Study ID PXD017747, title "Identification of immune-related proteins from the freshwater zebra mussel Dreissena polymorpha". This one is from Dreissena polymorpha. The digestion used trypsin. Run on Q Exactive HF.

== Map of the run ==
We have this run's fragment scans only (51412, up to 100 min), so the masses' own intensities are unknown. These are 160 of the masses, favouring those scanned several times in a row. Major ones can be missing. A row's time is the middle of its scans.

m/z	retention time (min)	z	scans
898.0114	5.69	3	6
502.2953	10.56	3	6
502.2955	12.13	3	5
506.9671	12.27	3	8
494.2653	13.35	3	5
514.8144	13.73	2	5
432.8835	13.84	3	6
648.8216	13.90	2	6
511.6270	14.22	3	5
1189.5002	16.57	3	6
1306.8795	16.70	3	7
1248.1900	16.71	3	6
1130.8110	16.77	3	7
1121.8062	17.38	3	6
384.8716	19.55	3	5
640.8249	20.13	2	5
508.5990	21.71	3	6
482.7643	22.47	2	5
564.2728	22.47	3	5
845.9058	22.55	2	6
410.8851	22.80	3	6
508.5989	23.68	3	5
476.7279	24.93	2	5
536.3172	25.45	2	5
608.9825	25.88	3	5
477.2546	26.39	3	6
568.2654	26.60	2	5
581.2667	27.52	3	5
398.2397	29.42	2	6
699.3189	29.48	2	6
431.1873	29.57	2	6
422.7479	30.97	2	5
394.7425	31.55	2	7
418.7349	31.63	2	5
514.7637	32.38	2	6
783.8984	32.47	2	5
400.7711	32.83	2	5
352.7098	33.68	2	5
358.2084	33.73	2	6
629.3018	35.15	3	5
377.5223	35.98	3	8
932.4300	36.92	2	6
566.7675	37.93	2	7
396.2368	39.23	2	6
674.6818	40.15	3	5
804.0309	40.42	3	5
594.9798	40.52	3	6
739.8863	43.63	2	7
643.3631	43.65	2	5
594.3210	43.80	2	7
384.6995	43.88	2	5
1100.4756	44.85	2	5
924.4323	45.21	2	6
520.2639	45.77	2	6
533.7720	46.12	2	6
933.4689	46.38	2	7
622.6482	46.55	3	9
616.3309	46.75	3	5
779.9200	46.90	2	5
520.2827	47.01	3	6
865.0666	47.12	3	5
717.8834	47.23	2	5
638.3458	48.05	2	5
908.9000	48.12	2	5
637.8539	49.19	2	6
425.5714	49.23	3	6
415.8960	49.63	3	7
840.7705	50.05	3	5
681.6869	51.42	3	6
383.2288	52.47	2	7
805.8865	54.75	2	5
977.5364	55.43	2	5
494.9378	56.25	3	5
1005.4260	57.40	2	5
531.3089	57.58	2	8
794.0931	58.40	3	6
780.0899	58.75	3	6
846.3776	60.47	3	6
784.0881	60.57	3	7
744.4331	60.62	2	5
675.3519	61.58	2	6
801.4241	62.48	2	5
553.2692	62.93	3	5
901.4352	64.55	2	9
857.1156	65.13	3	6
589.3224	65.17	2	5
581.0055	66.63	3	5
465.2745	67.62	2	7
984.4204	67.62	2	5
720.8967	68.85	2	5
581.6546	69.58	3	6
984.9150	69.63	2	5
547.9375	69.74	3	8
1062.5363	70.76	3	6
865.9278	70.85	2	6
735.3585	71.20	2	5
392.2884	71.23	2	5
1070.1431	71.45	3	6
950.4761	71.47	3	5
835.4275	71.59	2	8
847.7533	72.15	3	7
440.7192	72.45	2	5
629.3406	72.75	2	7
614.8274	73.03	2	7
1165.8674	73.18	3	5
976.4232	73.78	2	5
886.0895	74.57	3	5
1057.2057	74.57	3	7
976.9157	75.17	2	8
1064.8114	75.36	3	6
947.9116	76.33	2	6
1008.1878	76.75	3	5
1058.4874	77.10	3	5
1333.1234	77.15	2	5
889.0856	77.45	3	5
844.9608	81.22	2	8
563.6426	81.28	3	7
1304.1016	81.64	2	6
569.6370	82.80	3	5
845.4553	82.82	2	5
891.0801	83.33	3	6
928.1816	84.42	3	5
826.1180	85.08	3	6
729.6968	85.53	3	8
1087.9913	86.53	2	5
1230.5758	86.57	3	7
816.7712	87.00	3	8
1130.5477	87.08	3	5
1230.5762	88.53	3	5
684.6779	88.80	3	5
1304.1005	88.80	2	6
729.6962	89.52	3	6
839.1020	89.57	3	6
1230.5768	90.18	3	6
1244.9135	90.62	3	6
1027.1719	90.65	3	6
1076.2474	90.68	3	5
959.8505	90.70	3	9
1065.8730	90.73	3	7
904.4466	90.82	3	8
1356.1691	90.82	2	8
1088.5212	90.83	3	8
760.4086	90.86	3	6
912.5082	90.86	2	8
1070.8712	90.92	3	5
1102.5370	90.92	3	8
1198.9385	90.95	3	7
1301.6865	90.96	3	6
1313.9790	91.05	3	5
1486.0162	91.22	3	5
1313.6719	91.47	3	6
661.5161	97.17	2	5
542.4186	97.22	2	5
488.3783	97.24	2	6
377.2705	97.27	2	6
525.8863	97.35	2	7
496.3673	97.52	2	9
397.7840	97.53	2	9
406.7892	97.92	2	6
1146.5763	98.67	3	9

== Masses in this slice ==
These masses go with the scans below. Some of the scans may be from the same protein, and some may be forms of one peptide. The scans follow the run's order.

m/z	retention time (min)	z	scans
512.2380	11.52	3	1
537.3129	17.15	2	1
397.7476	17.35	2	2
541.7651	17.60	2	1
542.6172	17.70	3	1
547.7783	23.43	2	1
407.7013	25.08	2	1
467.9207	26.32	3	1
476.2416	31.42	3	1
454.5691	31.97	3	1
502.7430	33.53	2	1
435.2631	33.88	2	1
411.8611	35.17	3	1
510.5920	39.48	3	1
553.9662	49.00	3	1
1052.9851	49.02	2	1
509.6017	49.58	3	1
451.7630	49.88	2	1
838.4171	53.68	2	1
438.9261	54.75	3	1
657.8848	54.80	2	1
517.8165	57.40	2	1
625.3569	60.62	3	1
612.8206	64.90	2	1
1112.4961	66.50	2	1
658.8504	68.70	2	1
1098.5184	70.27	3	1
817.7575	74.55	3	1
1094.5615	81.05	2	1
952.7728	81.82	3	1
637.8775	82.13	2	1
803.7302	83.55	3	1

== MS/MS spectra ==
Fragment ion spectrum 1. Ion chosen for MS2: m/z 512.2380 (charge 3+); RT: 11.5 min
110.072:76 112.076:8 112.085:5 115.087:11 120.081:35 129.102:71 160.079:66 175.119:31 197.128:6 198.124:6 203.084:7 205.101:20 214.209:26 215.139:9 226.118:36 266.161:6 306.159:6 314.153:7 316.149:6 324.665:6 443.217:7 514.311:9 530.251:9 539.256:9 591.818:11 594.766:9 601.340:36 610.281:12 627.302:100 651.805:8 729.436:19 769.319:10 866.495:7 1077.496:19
Assignment: MTPQAQNHPSHMR, almost certain, 99%
Matched peaks: y_5 = 627.302, immonium H = 110.072, internal-PQ = 226.118, y_1 = 175.119, a_2 = 205.101, y_9 = 1077.496, y_5-NH3 = 610.281, y_9²⁺ = 539.256, y_4 = 530.251, y_10-NH3²⁺ = 594.766, y_11²⁺ = 651.805, y_5²⁺ = 314.153, y_3 = 443.217, y_2 = 306.159, internal-PQ-CO = 198.124, immonium R-NH3 = 112.085

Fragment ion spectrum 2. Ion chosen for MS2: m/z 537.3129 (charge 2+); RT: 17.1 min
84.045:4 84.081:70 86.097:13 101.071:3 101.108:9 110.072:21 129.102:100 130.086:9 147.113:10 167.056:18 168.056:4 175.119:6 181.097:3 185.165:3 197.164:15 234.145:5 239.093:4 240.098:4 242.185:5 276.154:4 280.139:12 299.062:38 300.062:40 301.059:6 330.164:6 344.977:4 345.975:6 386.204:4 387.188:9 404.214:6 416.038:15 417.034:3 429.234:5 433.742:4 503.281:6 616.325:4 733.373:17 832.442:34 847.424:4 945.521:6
Assignment: KIVTEVQEK, almost certain, 99%
Matched peaks: y_1-H2O = 129.102, immonium K-NH3 = 84.081, y_7 = 832.442, y_6 = 733.373, immonium L/I = 86.097, y_1 = 147.113, a_1 = 101.108, y_3-NH3 = 387.188, y_1-NH3 = 130.086, y_4 = 503.281, y_8 = 945.521, internal-VTE = 330.164, y_3 = 404.214, internal-VTEV = 429.234, b_2 = 242.185, immonium E-H2O = 84.045, y_3-H2O = 386.204, y_2 = 276.154, immonium Q = 101.071

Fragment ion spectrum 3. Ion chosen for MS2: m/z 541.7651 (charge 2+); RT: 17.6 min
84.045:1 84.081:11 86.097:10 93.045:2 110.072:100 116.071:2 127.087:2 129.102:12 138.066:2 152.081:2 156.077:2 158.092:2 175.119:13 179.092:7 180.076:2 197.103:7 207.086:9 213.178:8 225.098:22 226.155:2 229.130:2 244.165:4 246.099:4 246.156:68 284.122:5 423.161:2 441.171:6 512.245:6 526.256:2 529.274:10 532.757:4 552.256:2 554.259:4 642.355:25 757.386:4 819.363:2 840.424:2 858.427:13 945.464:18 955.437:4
Assignment: HSTDLPADAR, almost certain, 99%
Matched peaks: immonium H = 110.072, y_2 = 246.156, y_6 = 642.355, b_2 = 225.098, y_9 = 945.464, y_1 = 175.119, y_8 = 858.427, immonium L/I = 86.097, y_5 = 529.274, b_2-H2O = 207.086, a_2 = 197.103, b_4 = 441.171, y_5-NH3 = 512.245, internal-PAD = 284.122, precursor-H2O²⁺ = 532.757, y_7 = 757.386, b_5 = 554.259, b_4-H2O = 423.161, y_2-NH3 = 229.130, y_1-NH3 = 158.092, y_8-H2O = 840.424, b_8-H2O = 819.363

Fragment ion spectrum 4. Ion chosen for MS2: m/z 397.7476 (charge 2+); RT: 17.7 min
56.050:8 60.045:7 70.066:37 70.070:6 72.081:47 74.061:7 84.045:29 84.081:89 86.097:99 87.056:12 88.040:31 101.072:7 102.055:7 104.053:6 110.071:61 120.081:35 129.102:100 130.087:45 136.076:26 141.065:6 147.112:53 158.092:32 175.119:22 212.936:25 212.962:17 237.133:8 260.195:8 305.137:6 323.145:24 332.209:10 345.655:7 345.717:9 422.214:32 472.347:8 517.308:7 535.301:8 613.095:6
Assignment: NAHVLIK, about even, 55%
Matched peaks: y_1-H2O = 129.102, immonium L/I = 86.097, immonium K-NH3 = 84.081, immonium H = 110.071, y_1 = 147.112, immonium V = 72.081, y_1-NH3 = 130.087, a_2 = 158.092, b_4 = 422.214, b_3 = 323.145, a_1 = 87.056, y_6-NH3²⁺ = 332.209, b_5 = 535.301, internal-HV = 237.133, y_2 = 260.195, y_4 = 472.347, b_3-H2O = 305.137

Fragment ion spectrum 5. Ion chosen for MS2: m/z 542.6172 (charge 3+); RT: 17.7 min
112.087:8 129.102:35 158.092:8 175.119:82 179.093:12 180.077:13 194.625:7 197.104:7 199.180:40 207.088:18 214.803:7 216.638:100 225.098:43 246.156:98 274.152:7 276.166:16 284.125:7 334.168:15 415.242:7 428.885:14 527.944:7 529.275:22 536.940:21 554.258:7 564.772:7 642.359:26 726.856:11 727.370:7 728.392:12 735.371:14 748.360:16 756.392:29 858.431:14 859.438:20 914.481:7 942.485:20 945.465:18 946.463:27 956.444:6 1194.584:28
Assignment: LIDREEVSHDTRR, almost certain, 99%
Matched peaks: y_3²⁺ = 216.638, y_1 = 175.119, a_2 = 199.180, b_6 = 756.392, b_10 = 1194.584, precursor-NH3³⁺ = 536.940, b_8 = 942.485, y_12-NH3²⁺ = 748.360, y_5-NH3²⁺ = 334.168, y_10³⁺ = 428.885, a_6 = 728.392, immonium R-NH3 = 112.087, y_1-NH3 = 158.092, y_4²⁺ = 274.152, y_3-NH3 = 415.242, y_9²⁺ = 564.772
Likely interfering peptide: HSTDLPADAR [z=2] - b_2 = 225.098, y_2 = 246.156, y_5 = 529.275, b_5 = 554.258, y_6 = 642.359, y_8 = 858.431, y_9 = 945.465

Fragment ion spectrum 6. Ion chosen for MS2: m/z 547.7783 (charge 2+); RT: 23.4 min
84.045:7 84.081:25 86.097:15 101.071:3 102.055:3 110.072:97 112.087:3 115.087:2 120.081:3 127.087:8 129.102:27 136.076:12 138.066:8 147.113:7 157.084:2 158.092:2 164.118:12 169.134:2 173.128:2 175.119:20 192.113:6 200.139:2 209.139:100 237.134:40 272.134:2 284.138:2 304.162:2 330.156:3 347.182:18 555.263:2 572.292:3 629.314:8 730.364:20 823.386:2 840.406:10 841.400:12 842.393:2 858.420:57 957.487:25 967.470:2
Assignment: HVQTGPWNR, almost certain, 99%
Matched peaks: a_2 = 209.139, immonium H = 110.072, y_7 = 858.420, b_2 = 237.134, y_8 = 957.487, y_1 = 175.119, y_6 = 730.364, b_3-H2O = 347.182, y_7-NH3 = 841.400, y_7-H2O = 840.406, y_5 = 629.314, immonium Q-NH3 = 84.045, immonium R-NH3 = 112.087, immonium Q = 101.071, y_4 = 572.292, y_1-NH3 = 158.092, internal-PW = 284.138, y_4-NH3 = 555.263, y_2-NH3 = 272.134

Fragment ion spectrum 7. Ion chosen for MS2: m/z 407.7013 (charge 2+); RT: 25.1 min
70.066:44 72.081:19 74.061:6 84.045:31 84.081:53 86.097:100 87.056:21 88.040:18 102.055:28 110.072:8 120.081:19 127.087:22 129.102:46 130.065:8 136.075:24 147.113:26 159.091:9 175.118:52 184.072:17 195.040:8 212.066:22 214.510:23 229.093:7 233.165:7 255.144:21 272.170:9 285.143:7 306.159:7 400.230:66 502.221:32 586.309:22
Assignment: NNWGAPR, highly likely, 95%
Matched peaks: y_4 = 400.230, y_1 = 175.118, immonium P = 70.066, y_5 = 586.309, b_2-NH3 = 212.066, y_2-NH3 = 255.144, a_1 = 87.056, immonium W = 159.091, y_2 = 272.170, y_5-NH3²⁺ = 285.143, b_2 = 229.093

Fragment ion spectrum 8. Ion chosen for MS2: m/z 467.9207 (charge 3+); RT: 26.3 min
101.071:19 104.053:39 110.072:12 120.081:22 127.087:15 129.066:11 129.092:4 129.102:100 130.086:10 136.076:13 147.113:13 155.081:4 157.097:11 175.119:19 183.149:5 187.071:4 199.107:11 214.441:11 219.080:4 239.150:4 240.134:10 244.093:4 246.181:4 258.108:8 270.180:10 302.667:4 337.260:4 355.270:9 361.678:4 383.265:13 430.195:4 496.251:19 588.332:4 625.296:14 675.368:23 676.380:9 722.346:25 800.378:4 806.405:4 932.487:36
Assignment: VGGQKPIPEGYTR, almost certain, 99%
Matched peaks: a_2 = 129.102, y_8 = 932.487, y_6 = 722.346, y_1 = 175.119, y_4 = 496.251, immonium Q = 101.071, y_5 = 625.296, immonium Y = 136.076, b_2 = 157.097, internal-EG = 187.071, y_6²⁺ = 361.678

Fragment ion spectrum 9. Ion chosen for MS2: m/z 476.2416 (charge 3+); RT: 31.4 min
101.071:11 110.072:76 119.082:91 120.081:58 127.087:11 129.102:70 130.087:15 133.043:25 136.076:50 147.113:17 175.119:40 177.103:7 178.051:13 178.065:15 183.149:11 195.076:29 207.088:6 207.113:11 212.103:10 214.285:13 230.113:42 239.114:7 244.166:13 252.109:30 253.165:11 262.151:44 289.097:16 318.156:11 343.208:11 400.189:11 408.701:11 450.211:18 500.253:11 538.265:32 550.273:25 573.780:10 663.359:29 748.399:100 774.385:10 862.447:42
Assignment: TQPTHNPIFESR, almost certain, 99%
Matched peaks: y_6 = 748.399, immonium H = 110.072, immonium F = 120.081, y_2 = 262.151, b_2 = 230.113, y_7 = 862.447, y_1 = 175.119, y_4 = 538.265, internal-HN = 252.109, internal-PTHN = 450.211, immonium Q = 101.071, y_8²⁺ = 500.253, b_2-H2O = 212.103, internal-TH = 239.114

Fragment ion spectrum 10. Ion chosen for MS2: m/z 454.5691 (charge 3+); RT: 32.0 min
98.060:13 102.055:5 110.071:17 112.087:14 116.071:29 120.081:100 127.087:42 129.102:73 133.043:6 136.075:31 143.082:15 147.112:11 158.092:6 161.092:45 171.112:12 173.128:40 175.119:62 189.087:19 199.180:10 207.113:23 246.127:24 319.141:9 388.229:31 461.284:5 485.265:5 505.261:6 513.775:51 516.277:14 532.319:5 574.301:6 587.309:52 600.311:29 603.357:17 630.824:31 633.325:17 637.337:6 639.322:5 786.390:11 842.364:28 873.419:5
Assignment: TSFGNVRPDVNR, almost certain, 99%
Matched peaks: immonium F = 120.081, y_1 = 175.119, y_10²⁺ = 587.309, y_9²⁺ = 513.775, a_2 = 161.092, y_11²⁺ = 630.824, y_3 = 388.229, y_5 = 600.311, b_2 = 189.087, immonium R-NH3 = 112.087, internal-FGN = 319.141, y_1-NH3 = 158.092, y_9-NH3²⁺ = 505.261, y_8²⁺ = 485.265

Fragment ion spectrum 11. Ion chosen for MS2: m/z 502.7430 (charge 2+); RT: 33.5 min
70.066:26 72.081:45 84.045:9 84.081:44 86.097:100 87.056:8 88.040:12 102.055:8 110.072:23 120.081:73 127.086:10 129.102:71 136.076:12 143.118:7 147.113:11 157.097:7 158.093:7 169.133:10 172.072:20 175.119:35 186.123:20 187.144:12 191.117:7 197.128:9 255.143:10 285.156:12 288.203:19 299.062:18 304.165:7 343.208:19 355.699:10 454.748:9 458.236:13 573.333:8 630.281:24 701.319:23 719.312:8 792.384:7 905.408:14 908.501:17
Assignment: VGFAGDDAPR, almost certain, 99%
Matched peaks: immonium F = 120.081, a_2 = 129.102, immonium V = 72.081, y_1 = 175.119, immonium P = 70.066, y_6 = 630.281, y_7 = 701.319, y_3 = 343.208, y_9 = 905.408, y_4 = 458.236, immonium D = 88.040, y_2-NH3 = 255.143, y_1-NH3 = 158.093, b_2 = 157.097, b_3 = 304.165

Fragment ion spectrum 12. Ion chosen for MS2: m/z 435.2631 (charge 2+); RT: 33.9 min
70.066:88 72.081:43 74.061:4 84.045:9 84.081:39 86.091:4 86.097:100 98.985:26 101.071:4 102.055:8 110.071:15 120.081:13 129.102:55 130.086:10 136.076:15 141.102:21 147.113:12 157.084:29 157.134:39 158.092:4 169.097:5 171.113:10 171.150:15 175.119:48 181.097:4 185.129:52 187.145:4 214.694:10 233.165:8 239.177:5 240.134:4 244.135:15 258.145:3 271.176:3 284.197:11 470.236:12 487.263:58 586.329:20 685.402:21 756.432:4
Assignment: LAVVPNTR, highly likely, 85%
Matched peaks: immonium L/I = 86.097, immonium P = 70.066, y_4 = 487.263, b_2 = 185.129, y_1 = 175.119, immonium V = 72.081, a_2 = 157.134, y_6 = 685.402, y_5 = 586.329, y_4²⁺ = 244.135, y_4-NH3 = 470.236, b_3 = 284.197, internal-AV = 171.113, immonium T = 74.061, y_7 = 756.432, y_1-NH3 = 158.092

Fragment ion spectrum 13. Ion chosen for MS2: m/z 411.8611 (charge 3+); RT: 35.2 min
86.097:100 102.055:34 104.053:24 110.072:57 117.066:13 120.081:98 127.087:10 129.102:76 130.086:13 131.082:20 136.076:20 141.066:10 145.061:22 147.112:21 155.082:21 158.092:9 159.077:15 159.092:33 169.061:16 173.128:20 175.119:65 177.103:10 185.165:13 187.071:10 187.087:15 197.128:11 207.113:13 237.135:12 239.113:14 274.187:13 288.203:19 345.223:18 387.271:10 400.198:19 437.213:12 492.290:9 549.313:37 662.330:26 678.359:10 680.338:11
Assignment: EGFTHC(+57.02)DVLR, almost certain, 99%
Matched peaks: immonium L/I = 86.097, immonium F = 120.081, y_1 = 175.119, immonium H = 110.072, a_1 = 102.055, y_5 = 662.330, y_6²⁺ = 400.198, y_2 = 288.203, b_2-H2O = 169.061, a_2 = 159.077, internal-TH = 239.113, b_2 = 187.071, y_3 = 387.271, y_1-NH3 = 158.092
Likely interfering peptide: SGEGFGIR [z=2] - b_2 = 145.061, y_3 = 345.223, y_4 = 492.290, y_5 = 549.313, y_6 = 678.359

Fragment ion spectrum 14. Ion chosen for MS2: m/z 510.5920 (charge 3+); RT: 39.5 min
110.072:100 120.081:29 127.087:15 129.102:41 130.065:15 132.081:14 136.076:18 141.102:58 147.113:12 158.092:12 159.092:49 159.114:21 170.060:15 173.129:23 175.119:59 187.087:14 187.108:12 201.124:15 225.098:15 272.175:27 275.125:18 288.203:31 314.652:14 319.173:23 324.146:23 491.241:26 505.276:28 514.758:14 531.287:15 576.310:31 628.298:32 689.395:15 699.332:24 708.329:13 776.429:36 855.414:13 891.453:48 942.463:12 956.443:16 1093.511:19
Assignment: LSVDSHDSLASVGSR, almost certain, 99%
Matched peaks: immonium H = 110.072, y_1 = 175.119, y_9 = 891.453, y_8 = 776.429, y_6 = 576.310, y_5 = 505.276, a_2 = 173.129, y_3 = 319.173, b_2 = 201.124, y_7 = 689.395, y_10²⁺ = 514.758, y_1-NH3 = 158.092

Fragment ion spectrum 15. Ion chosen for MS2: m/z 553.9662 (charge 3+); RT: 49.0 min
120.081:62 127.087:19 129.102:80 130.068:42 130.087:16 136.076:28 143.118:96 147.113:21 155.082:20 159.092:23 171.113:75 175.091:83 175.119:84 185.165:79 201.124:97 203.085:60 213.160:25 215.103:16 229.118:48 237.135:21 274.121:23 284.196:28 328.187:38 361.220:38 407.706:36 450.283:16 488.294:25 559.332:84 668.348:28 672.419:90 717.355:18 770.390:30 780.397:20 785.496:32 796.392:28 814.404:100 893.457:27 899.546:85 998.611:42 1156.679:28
Assignment: MAATESAVNILAQGKR, almost certain, 99%
Matched peaks: y_6 = 672.419, y_8 = 899.546, y_1 = 175.119, y_5 = 559.332, a_2 = 175.091, b_2 = 203.085, y_9 = 998.611, y_7 = 785.496, y_11 = 1156.679, y_4 = 488.294, b_3 = 274.121

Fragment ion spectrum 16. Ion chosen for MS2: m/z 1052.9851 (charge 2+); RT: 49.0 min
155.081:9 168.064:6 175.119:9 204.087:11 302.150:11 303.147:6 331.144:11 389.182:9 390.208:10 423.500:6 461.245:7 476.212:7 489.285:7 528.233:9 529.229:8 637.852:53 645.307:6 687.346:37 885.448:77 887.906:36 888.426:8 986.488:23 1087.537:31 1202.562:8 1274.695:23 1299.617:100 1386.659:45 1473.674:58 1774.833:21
Assignment: LGC(+57.02)PGFSSPDTTPTPEAGASR, almost certain, 99%
Matched peaks: y_13 = 1299.617, y_9 = 885.448, y_15 = 1473.674, y_14 = 1386.659, y_7 = 687.346, y_18²⁺ = 887.906, y_11 = 1087.537, y_10 = 986.488, y_18 = 1774.833, b_3 = 331.144, internal-PGF = 302.150, y_4 = 390.208, y_1 = 175.119, internal-PG = 155.081, internal-PGFS = 389.182, y_12 = 1202.562, y_5 = 461.245, internal-PGFSS = 476.212, a_3 = 303.147

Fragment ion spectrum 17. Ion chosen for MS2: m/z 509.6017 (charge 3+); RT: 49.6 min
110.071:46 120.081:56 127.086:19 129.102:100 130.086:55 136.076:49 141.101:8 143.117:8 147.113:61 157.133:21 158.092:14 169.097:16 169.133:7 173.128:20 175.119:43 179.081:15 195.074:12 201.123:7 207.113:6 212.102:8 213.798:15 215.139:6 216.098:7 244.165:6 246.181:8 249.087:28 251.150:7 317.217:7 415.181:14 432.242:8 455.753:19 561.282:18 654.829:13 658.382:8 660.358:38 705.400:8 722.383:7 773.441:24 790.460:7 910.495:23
Assignment: no confident match

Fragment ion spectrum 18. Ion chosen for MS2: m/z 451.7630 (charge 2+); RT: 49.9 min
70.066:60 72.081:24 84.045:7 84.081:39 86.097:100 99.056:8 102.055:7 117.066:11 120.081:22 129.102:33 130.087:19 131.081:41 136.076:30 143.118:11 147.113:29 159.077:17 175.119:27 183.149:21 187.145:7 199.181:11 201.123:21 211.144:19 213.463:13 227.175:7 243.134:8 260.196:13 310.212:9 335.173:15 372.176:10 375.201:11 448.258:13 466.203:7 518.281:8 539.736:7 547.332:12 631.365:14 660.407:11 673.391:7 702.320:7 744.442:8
Assignment: SALLEEIK, almost certain, 99%
Matched peaks: immonium L/I = 86.097, a_2 = 131.081, immonium K-NH3 = 84.081, y_1-H2O = 129.102, y_1 = 147.113, y_1-NH3 = 130.087, b_2 = 159.077, y_5 = 631.365, y_2 = 260.196, internal-LEE = 372.176, y_4 = 518.281, y_6 = 744.442, immonium E = 102.055, immonium E-H2O = 84.045

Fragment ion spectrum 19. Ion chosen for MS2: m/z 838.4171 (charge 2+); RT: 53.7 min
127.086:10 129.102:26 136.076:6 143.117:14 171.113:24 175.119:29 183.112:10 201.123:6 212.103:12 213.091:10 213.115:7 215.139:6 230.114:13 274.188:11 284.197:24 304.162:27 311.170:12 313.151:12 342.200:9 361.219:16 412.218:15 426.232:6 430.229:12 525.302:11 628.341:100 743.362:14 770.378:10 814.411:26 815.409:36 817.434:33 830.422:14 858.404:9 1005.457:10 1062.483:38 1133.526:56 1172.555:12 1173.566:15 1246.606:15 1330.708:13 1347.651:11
Assignment: VTQTIAGFDDPQEVR, almost certain, 99%
Matched peaks: y_5 = 628.341, y_10 = 1133.526, y_9 = 1062.483, y_1 = 175.119, b_4-H2O = 412.218, y_11 = 1246.606, y_6 = 743.362, internal-TQ = 230.114, internal-TQ-H2O = 212.103, b_4 = 430.229, b_3-H2O = 311.170, b_5-H2O = 525.302, y_12 = 1347.651, y_2 = 274.188, b_2-H2O = 183.112, y_8 = 1005.457, y_7 = 858.404, b_2 = 201.123, internal-TI = 215.139

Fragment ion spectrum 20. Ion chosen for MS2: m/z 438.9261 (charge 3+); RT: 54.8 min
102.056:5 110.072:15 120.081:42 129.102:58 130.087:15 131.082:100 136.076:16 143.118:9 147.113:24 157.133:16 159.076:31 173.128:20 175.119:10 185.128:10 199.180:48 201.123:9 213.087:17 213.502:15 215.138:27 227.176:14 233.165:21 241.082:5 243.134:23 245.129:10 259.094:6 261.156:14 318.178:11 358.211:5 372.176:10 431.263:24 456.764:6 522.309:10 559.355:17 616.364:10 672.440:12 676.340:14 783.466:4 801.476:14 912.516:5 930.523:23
Against scan 18, the neutral mass is about 412.25 Da heavier. The peaks in common include that scan's b_2 and y_1. Moved by the same mass: that scan's y_2 to 672.440 (y_6 here), y_4 to 930.523 (y_8 here).
Assignment: SALLEEIKLGNK, almost certain, 99%
Matched peaks: y_2²⁺ = 131.082, y_1-H2O = 129.102, internal-LL-CO = 199.180, b_2 = 159.076, internal-LE-CO = 215.138, y_4 = 431.263, y_1 = 147.113, y_8 = 930.523, internal-LE = 243.134, y_5 = 559.355, internal-AL-CO = 157.133, y_1-NH3 = 130.087, y_2 = 261.156, internal-LL = 227.176, y_7 = 801.476, y_6 = 672.440, y_3 = 318.178, y_9²⁺ = 522.309, internal-AL = 185.128, internal-LEE = 372.176, y_8-H2O²⁺ = 456.764, internal-EE = 259.094, immonium E = 102.056, y_8-H2O = 912.516, internal-EE-H2O = 241.082, y_7-H2O = 783.466

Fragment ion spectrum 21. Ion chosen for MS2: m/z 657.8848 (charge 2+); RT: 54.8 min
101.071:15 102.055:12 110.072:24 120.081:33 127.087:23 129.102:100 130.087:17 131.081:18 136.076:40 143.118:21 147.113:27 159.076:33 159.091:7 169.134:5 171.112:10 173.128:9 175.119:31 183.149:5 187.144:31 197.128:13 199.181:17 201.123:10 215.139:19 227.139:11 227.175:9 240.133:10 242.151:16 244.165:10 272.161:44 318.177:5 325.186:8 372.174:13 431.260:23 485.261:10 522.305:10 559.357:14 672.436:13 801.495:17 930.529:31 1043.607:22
Same neutral mass as scan 20, in a different charge state and at about the same time. The peaks in common include scan 20's b_2, y_1, y_3, y_4, y_5, y_6, y_8 and y_9²⁺.
Assignment: SALLEEIKLGNK, almost certain, 99%
Matched peaks: y_1-H2O = 129.102, b_3 = 272.161, b_2 = 159.076, y_8 = 930.529, y_1 = 147.113, y_4 = 431.260, y_9 = 1043.607, a_2 = 131.081, y_1-NH3 = 130.087, y_5 = 559.357, internal-LEE = 372.174, y_6 = 672.436, immonium E = 102.055, y_9²⁺ = 522.305, a_3 = 244.165, internal-LLEE = 485.261, y_3 = 318.177

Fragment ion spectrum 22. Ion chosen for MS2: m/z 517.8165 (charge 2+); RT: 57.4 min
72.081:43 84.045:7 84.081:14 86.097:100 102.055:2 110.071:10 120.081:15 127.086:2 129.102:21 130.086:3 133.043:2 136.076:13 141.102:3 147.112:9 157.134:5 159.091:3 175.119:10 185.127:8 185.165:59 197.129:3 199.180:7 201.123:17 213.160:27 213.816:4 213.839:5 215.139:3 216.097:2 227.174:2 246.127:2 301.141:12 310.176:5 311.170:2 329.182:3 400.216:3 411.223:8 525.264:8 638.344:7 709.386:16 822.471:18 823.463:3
Assignment: VLLALNTYK, almost certain, 99%
Matched peaks: immonium L/I = 86.097, a_2 = 185.165, immonium V = 72.081, b_2 = 213.160, y_1-H2O = 129.102, y_7 = 822.471, y_6 = 709.386, immonium K-NH3 = 84.081, immonium Y = 136.076, y_1 = 147.112, y_3 = 411.223, internal-LA = 185.127, y_4 = 525.264, internal-LL-CO = 199.180, y_5 = 638.344, internal-LA-CO = 157.134, y_2 = 310.176, internal-LNT = 329.182, internal-ALNT = 400.216, y_1-NH3 = 130.086, internal-NT = 216.097, internal-LL = 227.174, internal-LNT-H2O = 311.170

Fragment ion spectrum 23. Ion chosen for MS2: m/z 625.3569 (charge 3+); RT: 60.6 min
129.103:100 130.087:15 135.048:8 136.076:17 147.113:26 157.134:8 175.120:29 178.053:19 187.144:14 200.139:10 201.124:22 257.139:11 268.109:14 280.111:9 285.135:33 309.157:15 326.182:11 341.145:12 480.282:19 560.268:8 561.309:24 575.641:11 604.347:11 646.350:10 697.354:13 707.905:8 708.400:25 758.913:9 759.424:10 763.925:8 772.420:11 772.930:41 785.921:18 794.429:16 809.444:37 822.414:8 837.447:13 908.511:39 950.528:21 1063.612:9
Assignment: DLKPENLLLDNKGYIK with an M+1 precursor, highly likely, 90%
Matched peaks: y_1-H2O = 129.103, y_1 = 147.113, a_2 = 201.124, y_8 = 950.528, y_4 = 480.282, immonium Y = 136.076, y_1-NH3 = 130.087, b_6 = 697.354, y_7 = 837.447, internal-PEN = 341.145, y_13²⁺ = 758.913, y_9 = 1063.612

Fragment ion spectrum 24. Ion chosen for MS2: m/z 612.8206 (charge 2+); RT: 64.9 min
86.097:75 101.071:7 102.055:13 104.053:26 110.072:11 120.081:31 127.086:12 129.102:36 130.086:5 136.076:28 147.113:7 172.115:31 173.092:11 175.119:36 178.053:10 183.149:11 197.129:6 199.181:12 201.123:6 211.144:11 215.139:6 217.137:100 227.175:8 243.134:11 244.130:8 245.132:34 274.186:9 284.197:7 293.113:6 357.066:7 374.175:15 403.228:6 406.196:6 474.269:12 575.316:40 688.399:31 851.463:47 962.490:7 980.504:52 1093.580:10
Assignment: MLEYLTAVER, almost certain, 99%
Matched peaks: a_2 = 217.137, immonium L/I = 86.097, y_8 = 980.504, y_7 = 851.463, y_5 = 575.316, y_1 = 175.119, b_2 = 245.132, y_6 = 688.399, immonium Y = 136.076, immonium M = 104.053, b_3 = 374.175, immonium E = 102.055, y_4 = 474.269, internal-LE = 243.134, internal-TA = 173.092, y_9 = 1093.580, y_8-H2O = 962.490, internal-LEY = 406.196, internal-LT-H2O = 197.129, y_3 = 403.228, internal-LT = 215.139, internal-EY = 293.113

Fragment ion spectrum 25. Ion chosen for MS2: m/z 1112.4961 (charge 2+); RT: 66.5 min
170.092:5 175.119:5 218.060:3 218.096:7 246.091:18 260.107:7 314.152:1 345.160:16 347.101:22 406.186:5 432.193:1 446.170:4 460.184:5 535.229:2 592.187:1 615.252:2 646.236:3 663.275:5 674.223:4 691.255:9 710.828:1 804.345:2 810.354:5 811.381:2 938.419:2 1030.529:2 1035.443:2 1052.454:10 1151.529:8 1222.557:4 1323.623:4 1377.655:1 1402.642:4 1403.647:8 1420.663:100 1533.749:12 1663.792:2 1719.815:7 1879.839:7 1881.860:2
Assignment: NMVC(+57.02)GEIPTAVNQFQEAC(+57.02)R, almost certain, 99%
Matched peaks: y_12 = 1420.663, internal-C(+57.02)GE = 347.101, b_2 = 246.091, b_3 = 345.160, y_13 = 1533.749, y_8 = 1052.454, b_6 = 691.255, y_12-NH3 = 1403.647, y_9 = 1151.529, a_2 = 218.096, y_16 = 1879.839, internal-VC(+57.02) = 260.107, y_15 = 1719.815, internal-C(+57.02)GEI = 460.184, y_1 = 175.119, y_6 = 810.354, y_3 = 406.186, y_10 = 1222.557, b_6-NH3 = 674.223, internal-VC(+57.02)GE = 446.170, y_11 = 1323.623, y_12-H2O = 1402.642, internal-C(+57.02)G = 218.060, y_4 = 535.229, b_7 = 804.345, y_7 = 938.419, y_8-NH3 = 1035.443, y_12²⁺ = 710.828

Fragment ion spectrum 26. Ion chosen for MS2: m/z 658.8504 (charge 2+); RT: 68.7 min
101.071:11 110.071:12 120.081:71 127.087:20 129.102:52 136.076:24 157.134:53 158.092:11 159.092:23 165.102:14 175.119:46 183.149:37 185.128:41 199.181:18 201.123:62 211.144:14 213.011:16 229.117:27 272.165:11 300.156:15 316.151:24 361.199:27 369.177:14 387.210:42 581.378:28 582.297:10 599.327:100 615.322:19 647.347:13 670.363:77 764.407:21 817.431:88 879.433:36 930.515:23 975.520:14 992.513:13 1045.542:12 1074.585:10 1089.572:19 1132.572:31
Assignment: ALSDLFAPGNGVR, almost certain, 99%
Matched peaks: y_6 = 599.327, y_8 = 817.431, y_7 = 670.363, immonium F = 120.081, internal-LS = 201.123, a_2 = 157.134, y_1 = 175.119, b_2 = 185.128, y_11 = 1132.572, internal-DL = 229.117, internal-LSD = 316.151, y_9 = 930.515, b_4-H2O = 369.177, y_10 = 1045.542, y_1-NH3 = 158.092, y_6-NH3 = 582.297

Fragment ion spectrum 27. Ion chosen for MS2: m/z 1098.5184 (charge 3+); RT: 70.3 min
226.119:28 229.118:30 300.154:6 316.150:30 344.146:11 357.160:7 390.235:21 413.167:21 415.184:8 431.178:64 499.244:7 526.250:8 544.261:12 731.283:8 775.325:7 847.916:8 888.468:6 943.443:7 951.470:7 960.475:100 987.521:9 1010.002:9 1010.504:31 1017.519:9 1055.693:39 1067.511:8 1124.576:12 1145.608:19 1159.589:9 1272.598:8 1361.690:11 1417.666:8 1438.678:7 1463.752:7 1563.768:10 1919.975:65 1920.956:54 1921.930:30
Assignment: SDLDLSDNDALDVPQMTTTDKENAEALTAAK with an M+1 precursor, highly likely, 85%
Matched peaks: y_18²⁺ = 960.475, b_4 = 431.178, y_19²⁺ M+1 = 1010.504, internal-DL = 229.118, b_3 = 316.150, internal-PQ = 226.119, y_4 = 390.235, b_4-H2O = 413.167, y_11 = 1145.608, b_5 = 544.261, internal-DLD = 344.146, y_13 = 1361.690, y_15 = 1563.768, y_22²⁺ = 1159.589, y_19²⁺ = 1010.002, y_10 = 1017.519, y_16²⁺ = 847.916, b_5-H2O = 526.250, y_20²⁺ = 1067.511, internal-DALD = 415.184, y_18-H2O²⁺ = 951.470, internal-PQM = 357.160, y_9 = 888.468, internal-DAL = 300.154

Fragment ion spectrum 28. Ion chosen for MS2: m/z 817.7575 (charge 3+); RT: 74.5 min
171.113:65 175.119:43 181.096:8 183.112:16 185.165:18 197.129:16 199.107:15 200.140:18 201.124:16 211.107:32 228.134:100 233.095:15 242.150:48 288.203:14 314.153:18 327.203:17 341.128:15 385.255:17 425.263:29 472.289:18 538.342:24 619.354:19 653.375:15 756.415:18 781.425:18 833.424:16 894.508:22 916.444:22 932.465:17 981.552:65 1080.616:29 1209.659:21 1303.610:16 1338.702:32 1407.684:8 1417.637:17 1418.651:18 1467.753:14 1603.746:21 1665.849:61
Assignment: VQVTMLNPTEEEVSLQDIHLR, almost certain, 99%
Matched peaks: b_2 = 228.134, y_8 = 981.552, y_14 = 1665.849, y_1 = 175.119, y_11 = 1338.702, b_2-NH3 = 211.107, y_9 = 1080.616, y_3 = 425.263, y_4 = 538.342, y_7 = 894.508, y_10 = 1209.659, a_2 = 200.140, y_6 = 781.425, b_3 = 327.203, internal-VT = 201.124, internal-VT-H2O = 183.112, y_14²⁺ = 833.424, internal-TM = 233.095, internal-PT = 199.107, y_5 = 653.375, y_12 = 1467.753, y_2 = 288.203, internal-PT-H2O = 181.096
Likely interfering peptide: GIAFPTC(+57.02)VSVNNC(+57.02)IC(+57.02)HFSPLR [z=3] - b_2 = 171.113, b_3 = 242.150, y_3 = 385.255, y_4 = 472.289, y_5 = 619.354, y_6 = 756.415, y_7 = 916.444, y_10 = 1303.610, y_11 = 1417.637, y_13 = 1603.746

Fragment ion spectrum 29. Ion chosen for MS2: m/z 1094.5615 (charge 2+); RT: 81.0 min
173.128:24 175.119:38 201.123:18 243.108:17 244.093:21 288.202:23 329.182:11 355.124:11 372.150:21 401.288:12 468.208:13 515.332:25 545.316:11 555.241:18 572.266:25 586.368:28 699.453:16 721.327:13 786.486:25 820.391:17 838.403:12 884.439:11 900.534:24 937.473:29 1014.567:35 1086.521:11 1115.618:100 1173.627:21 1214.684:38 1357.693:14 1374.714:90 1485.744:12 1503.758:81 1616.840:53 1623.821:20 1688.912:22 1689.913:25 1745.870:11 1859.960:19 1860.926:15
Assignment: SIQNELEC(+57.02)VTNNSLANIIR, highly likely, 90%
Matched peaks: y_10 = 1115.618, y_12 = 1374.714, y_13 = 1503.758, y_14 = 1616.840, y_11 = 1214.684, y_1 = 175.119, y_9 = 1014.567, y_5 = 586.368, b_5 = 572.266, y_4 = 515.332, y_7 = 786.486, y_8 = 900.534, a_2 = 173.128, y_2 = 288.202, internal-NE = 244.093, internal-QNE = 372.150, b_5-NH3 = 555.241, b_2 = 201.123, internal-QN = 243.108, y_6 = 699.453, y_12-NH3 = 1357.693, y_13-H2O = 1485.744, y_3 = 401.288, y_15 = 1745.870, b_3 = 329.182

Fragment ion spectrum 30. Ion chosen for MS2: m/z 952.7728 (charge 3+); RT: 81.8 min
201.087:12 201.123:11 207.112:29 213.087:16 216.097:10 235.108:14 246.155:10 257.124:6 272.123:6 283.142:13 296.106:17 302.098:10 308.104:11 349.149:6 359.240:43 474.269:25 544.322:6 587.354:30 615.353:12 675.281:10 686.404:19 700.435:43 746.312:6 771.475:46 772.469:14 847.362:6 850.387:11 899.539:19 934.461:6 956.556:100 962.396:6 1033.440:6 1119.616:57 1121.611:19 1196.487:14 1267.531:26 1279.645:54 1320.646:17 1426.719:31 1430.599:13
Assignment: AYGETAKEC(+57.02)ADAYFC(+57.02)YGQALLDLAR, almost certain, 99%
Matched peaks: y_9 = 956.556, y_10 = 1119.616, y_11 = 1279.645, y_7 = 771.475, y_3 = 359.240, y_6 = 700.435, y_12 = 1426.719, y_5 = 587.354, a_2 = 207.112, b_12 = 1267.531, y_4 = 474.269, y_8 = 899.539, b_11 = 1196.487, b_2 = 235.108, b_13 = 1430.599, internal-FC(+57.02) = 308.104, b_8 = 850.387, y_2 = 246.155, internal-YGQ = 349.149, internal-GQA = 257.124

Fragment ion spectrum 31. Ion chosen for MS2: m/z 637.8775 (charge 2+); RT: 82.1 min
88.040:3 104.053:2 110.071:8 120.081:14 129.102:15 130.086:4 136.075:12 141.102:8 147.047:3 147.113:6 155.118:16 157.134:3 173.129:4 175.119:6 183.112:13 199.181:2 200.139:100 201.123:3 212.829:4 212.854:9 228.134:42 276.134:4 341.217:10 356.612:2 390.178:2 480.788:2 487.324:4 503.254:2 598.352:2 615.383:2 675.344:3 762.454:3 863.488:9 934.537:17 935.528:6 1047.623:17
Assignment: NIIATFQNLLK, almost certain, 99%
Matched peaks: a_2 = 200.139, b_2 = 228.134, y_9 = 1047.623, y_8 = 934.537, y_1-H2O = 129.102, immonium F = 120.081, b_3 = 341.217, y_1 = 147.113, y_1-NH3 = 130.086, y_4 = 487.324, internal-FQ = 276.134, y_6 = 762.454, y_5 = 615.383, internal-FQN = 390.178, y_5-NH3 = 598.352

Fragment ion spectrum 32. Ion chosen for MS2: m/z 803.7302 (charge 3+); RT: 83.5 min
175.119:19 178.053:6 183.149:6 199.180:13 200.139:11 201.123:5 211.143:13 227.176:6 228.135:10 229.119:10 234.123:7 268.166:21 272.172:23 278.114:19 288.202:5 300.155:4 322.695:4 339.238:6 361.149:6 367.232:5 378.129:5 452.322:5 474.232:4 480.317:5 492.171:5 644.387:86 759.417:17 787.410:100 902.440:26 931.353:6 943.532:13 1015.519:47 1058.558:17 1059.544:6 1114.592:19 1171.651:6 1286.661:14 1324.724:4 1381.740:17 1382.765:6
Assignment: GAYNINFDDIDLDAIDPFKPR, highly likely, 90%
Matched peaks: y_5 = 644.387, y_2 = 272.172, y_1 = 175.119, y_12-H2O = 1381.740, y_9 = 1058.558, y_6 = 759.417, y_11 = 1286.661, y_8 = 943.532, y_10 = 1171.651, y_18²⁺ = 1059.544, internal-NFDD = 492.171, internal-FDD = 378.129, y_5²⁺ = 322.695, internal-LDA = 300.155

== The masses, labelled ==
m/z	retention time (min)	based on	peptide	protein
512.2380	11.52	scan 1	MTPQAQNHPSHMR	Wiskott-Aldrich syndrome protein family member (A0A9D4HNB3)
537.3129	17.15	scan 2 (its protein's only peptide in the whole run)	KIVTEVQEK	VIT domain-containing protein (A0A9D4LUR3) (rests on one peptide)
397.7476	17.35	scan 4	NAHVLIK (uncertain)	cGMP-dependent protein kinase (A0A9D4LT55), if the peptide is right
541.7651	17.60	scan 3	HSTDLPADAR	Wiskott-Aldrich syndrome protein family member (A0A9D4HNB3)
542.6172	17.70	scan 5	LIDREEVSHDTRR	FAD-binding FR-type domain-containing protein (A0A9D4RST1)
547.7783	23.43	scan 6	HVQTGPWNR	Uncharacterized protein (A0A9D4F4T3)
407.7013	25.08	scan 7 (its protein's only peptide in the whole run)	NNWGAPR	YTH domain-containing protein (A0A9D4DRH0) (rests on one peptide)
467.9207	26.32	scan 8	VGGQKPIPEGYTR	Wiskott-Aldrich syndrome protein family member (A0A9D4HNB3)
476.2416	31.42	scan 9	TQPTHNPIFESR	EGF-like domain-containing protein (A0A9D4MP67)
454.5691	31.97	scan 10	TSFGNVRPDVNR	VWFA domain-containing protein (A0A9D4K1N8)
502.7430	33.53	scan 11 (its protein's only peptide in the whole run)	VGFAGDDAPR	Actin (A0A9D4KXX3) (rests on one peptide)
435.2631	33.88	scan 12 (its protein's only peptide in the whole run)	LAVVPNTR	Uncharacterized protein (A0A9D4KVH9) (rests on one peptide)
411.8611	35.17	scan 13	EGFTHC(+57.02)DVLR	TROVE domain-containing protein (A0A9D4KCI8)
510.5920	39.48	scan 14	LSVDSHDSLASVGSR	EGF-like domain-containing protein (A0A9D4MP67)
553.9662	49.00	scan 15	MAATESAVNILAQGKR	Tetratricopeptide SHNi-TPR domain-containing protein (A0A9D3Y3S3)
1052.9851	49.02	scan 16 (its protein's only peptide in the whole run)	LGC(+57.02)PGFSSPDTTPTPEAGASR	Glutamate--cysteine ligase (A0A9D4KRR3) (rests on one peptide)
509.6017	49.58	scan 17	unknown	-
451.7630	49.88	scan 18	SALLEEIK	Wiskott-Aldrich syndrome protein family member (A0A9D4HNB3)
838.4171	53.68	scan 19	VTQTIAGFDDPQEVR	cGMP-dependent protein kinase (A0A9D4LT55)
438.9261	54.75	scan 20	SALLEEIKLGNK	Wiskott-Aldrich syndrome protein family member (A0A9D4HNB3)
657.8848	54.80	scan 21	SALLEEIKLGNK	Wiskott-Aldrich syndrome protein family member (A0A9D4HNB3)
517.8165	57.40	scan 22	VLLALNTYK	TROVE domain-containing protein (A0A9D4KCI8)
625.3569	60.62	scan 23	DLKPENLLLDNKGYIK with an M+1 precursor	cGMP-dependent protein kinase (A0A9D4LT55)
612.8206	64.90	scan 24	MLEYLTAVER	TROVE domain-containing protein (A0A9D4KCI8)
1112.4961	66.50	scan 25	NMVC(+57.02)GEIPTAVNQFQEAC(+57.02)R	Tetratricopeptide SHNi-TPR domain-containing protein (A0A9D3Y3S3)
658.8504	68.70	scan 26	ALSDLFAPGNGVR	VWFA domain-containing protein (A0A9D4K1N8)
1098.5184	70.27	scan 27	SDLDLSDNDALDVPQMTTTDKENAEALTAAK with an M+1 precursor	EGF-like domain-containing protein (A0A9D4MP67)
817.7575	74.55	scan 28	VQVTMLNPTEEEVSLQDIHLR	Wiskott-Aldrich syndrome protein family member (A0A9D4HNB3)
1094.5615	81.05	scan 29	SIQNELEC(+57.02)VTNNSLANIIR	Wiskott-Aldrich syndrome protein family member (A0A9D4HNB3)
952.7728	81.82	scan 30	AYGETAKEC(+57.02)ADAYFC(+57.02)YGQALLDLAR	Tetratricopeptide SHNi-TPR domain-containing protein (A0A9D3Y3S3)
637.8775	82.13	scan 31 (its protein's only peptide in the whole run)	NIIATFQNLLK	Splicing factor, arginine/serine-rich 15 (A0A9D4CMP4) (rests on one peptide)
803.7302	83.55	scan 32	GAYNINFDDIDLDAIDPFKPR	Transforming acidic coiled-coil-containing protein C-terminal domain-containing protein (A0A9D3YZ11)

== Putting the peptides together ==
- Scans 1, 3, 8, 18, 20, 21, 28 and 29: 7 peptides of Wiskott-Aldrich syndrome protein family member (DPMN_050697, A0A9D4HNB3). These scans cover residues 21-39, 78-98, 226-248, 304-316 and 503-514 of its 611 residues.
- Scans 9, 14 and 27: 3 peptides of EGF-like domain-containing protein (DPMN_003895, A0A9D4MP67). These scans cover residues 2201-2231, 3050-3064 and 3273-3284 of its 3333 residues.
- Scans 10 and 26: 2 peptides of VWFA domain-containing protein (DPMN_105193, A0A9D4K1N8). These scans cover residues 114-126 and 528-539 of its 624 residues.
- Scans 13, 22 and 24: 3 peptides of TROVE domain-containing protein (DPMN_110371, A0A9D4KCI8). These scans cover residues 213-222, 266-275 and 365-373 of its 581 residues.
- Scans 15, 25 and 30: 3 peptides of Tetratricopeptide SHNi-TPR domain-containing protein (DPMN_192605, A0A9D3Y3S3). These scans cover residues 15-49 and 54-78 of its 663 residues.
- Scans 19 and 23: 2 peptides of cGMP-dependent protein kinase (DPMN_026545, A0A9D4LT55). These scans cover residues 359-373 and 591-606 of its 777 residues. Scan 4 may belong here too.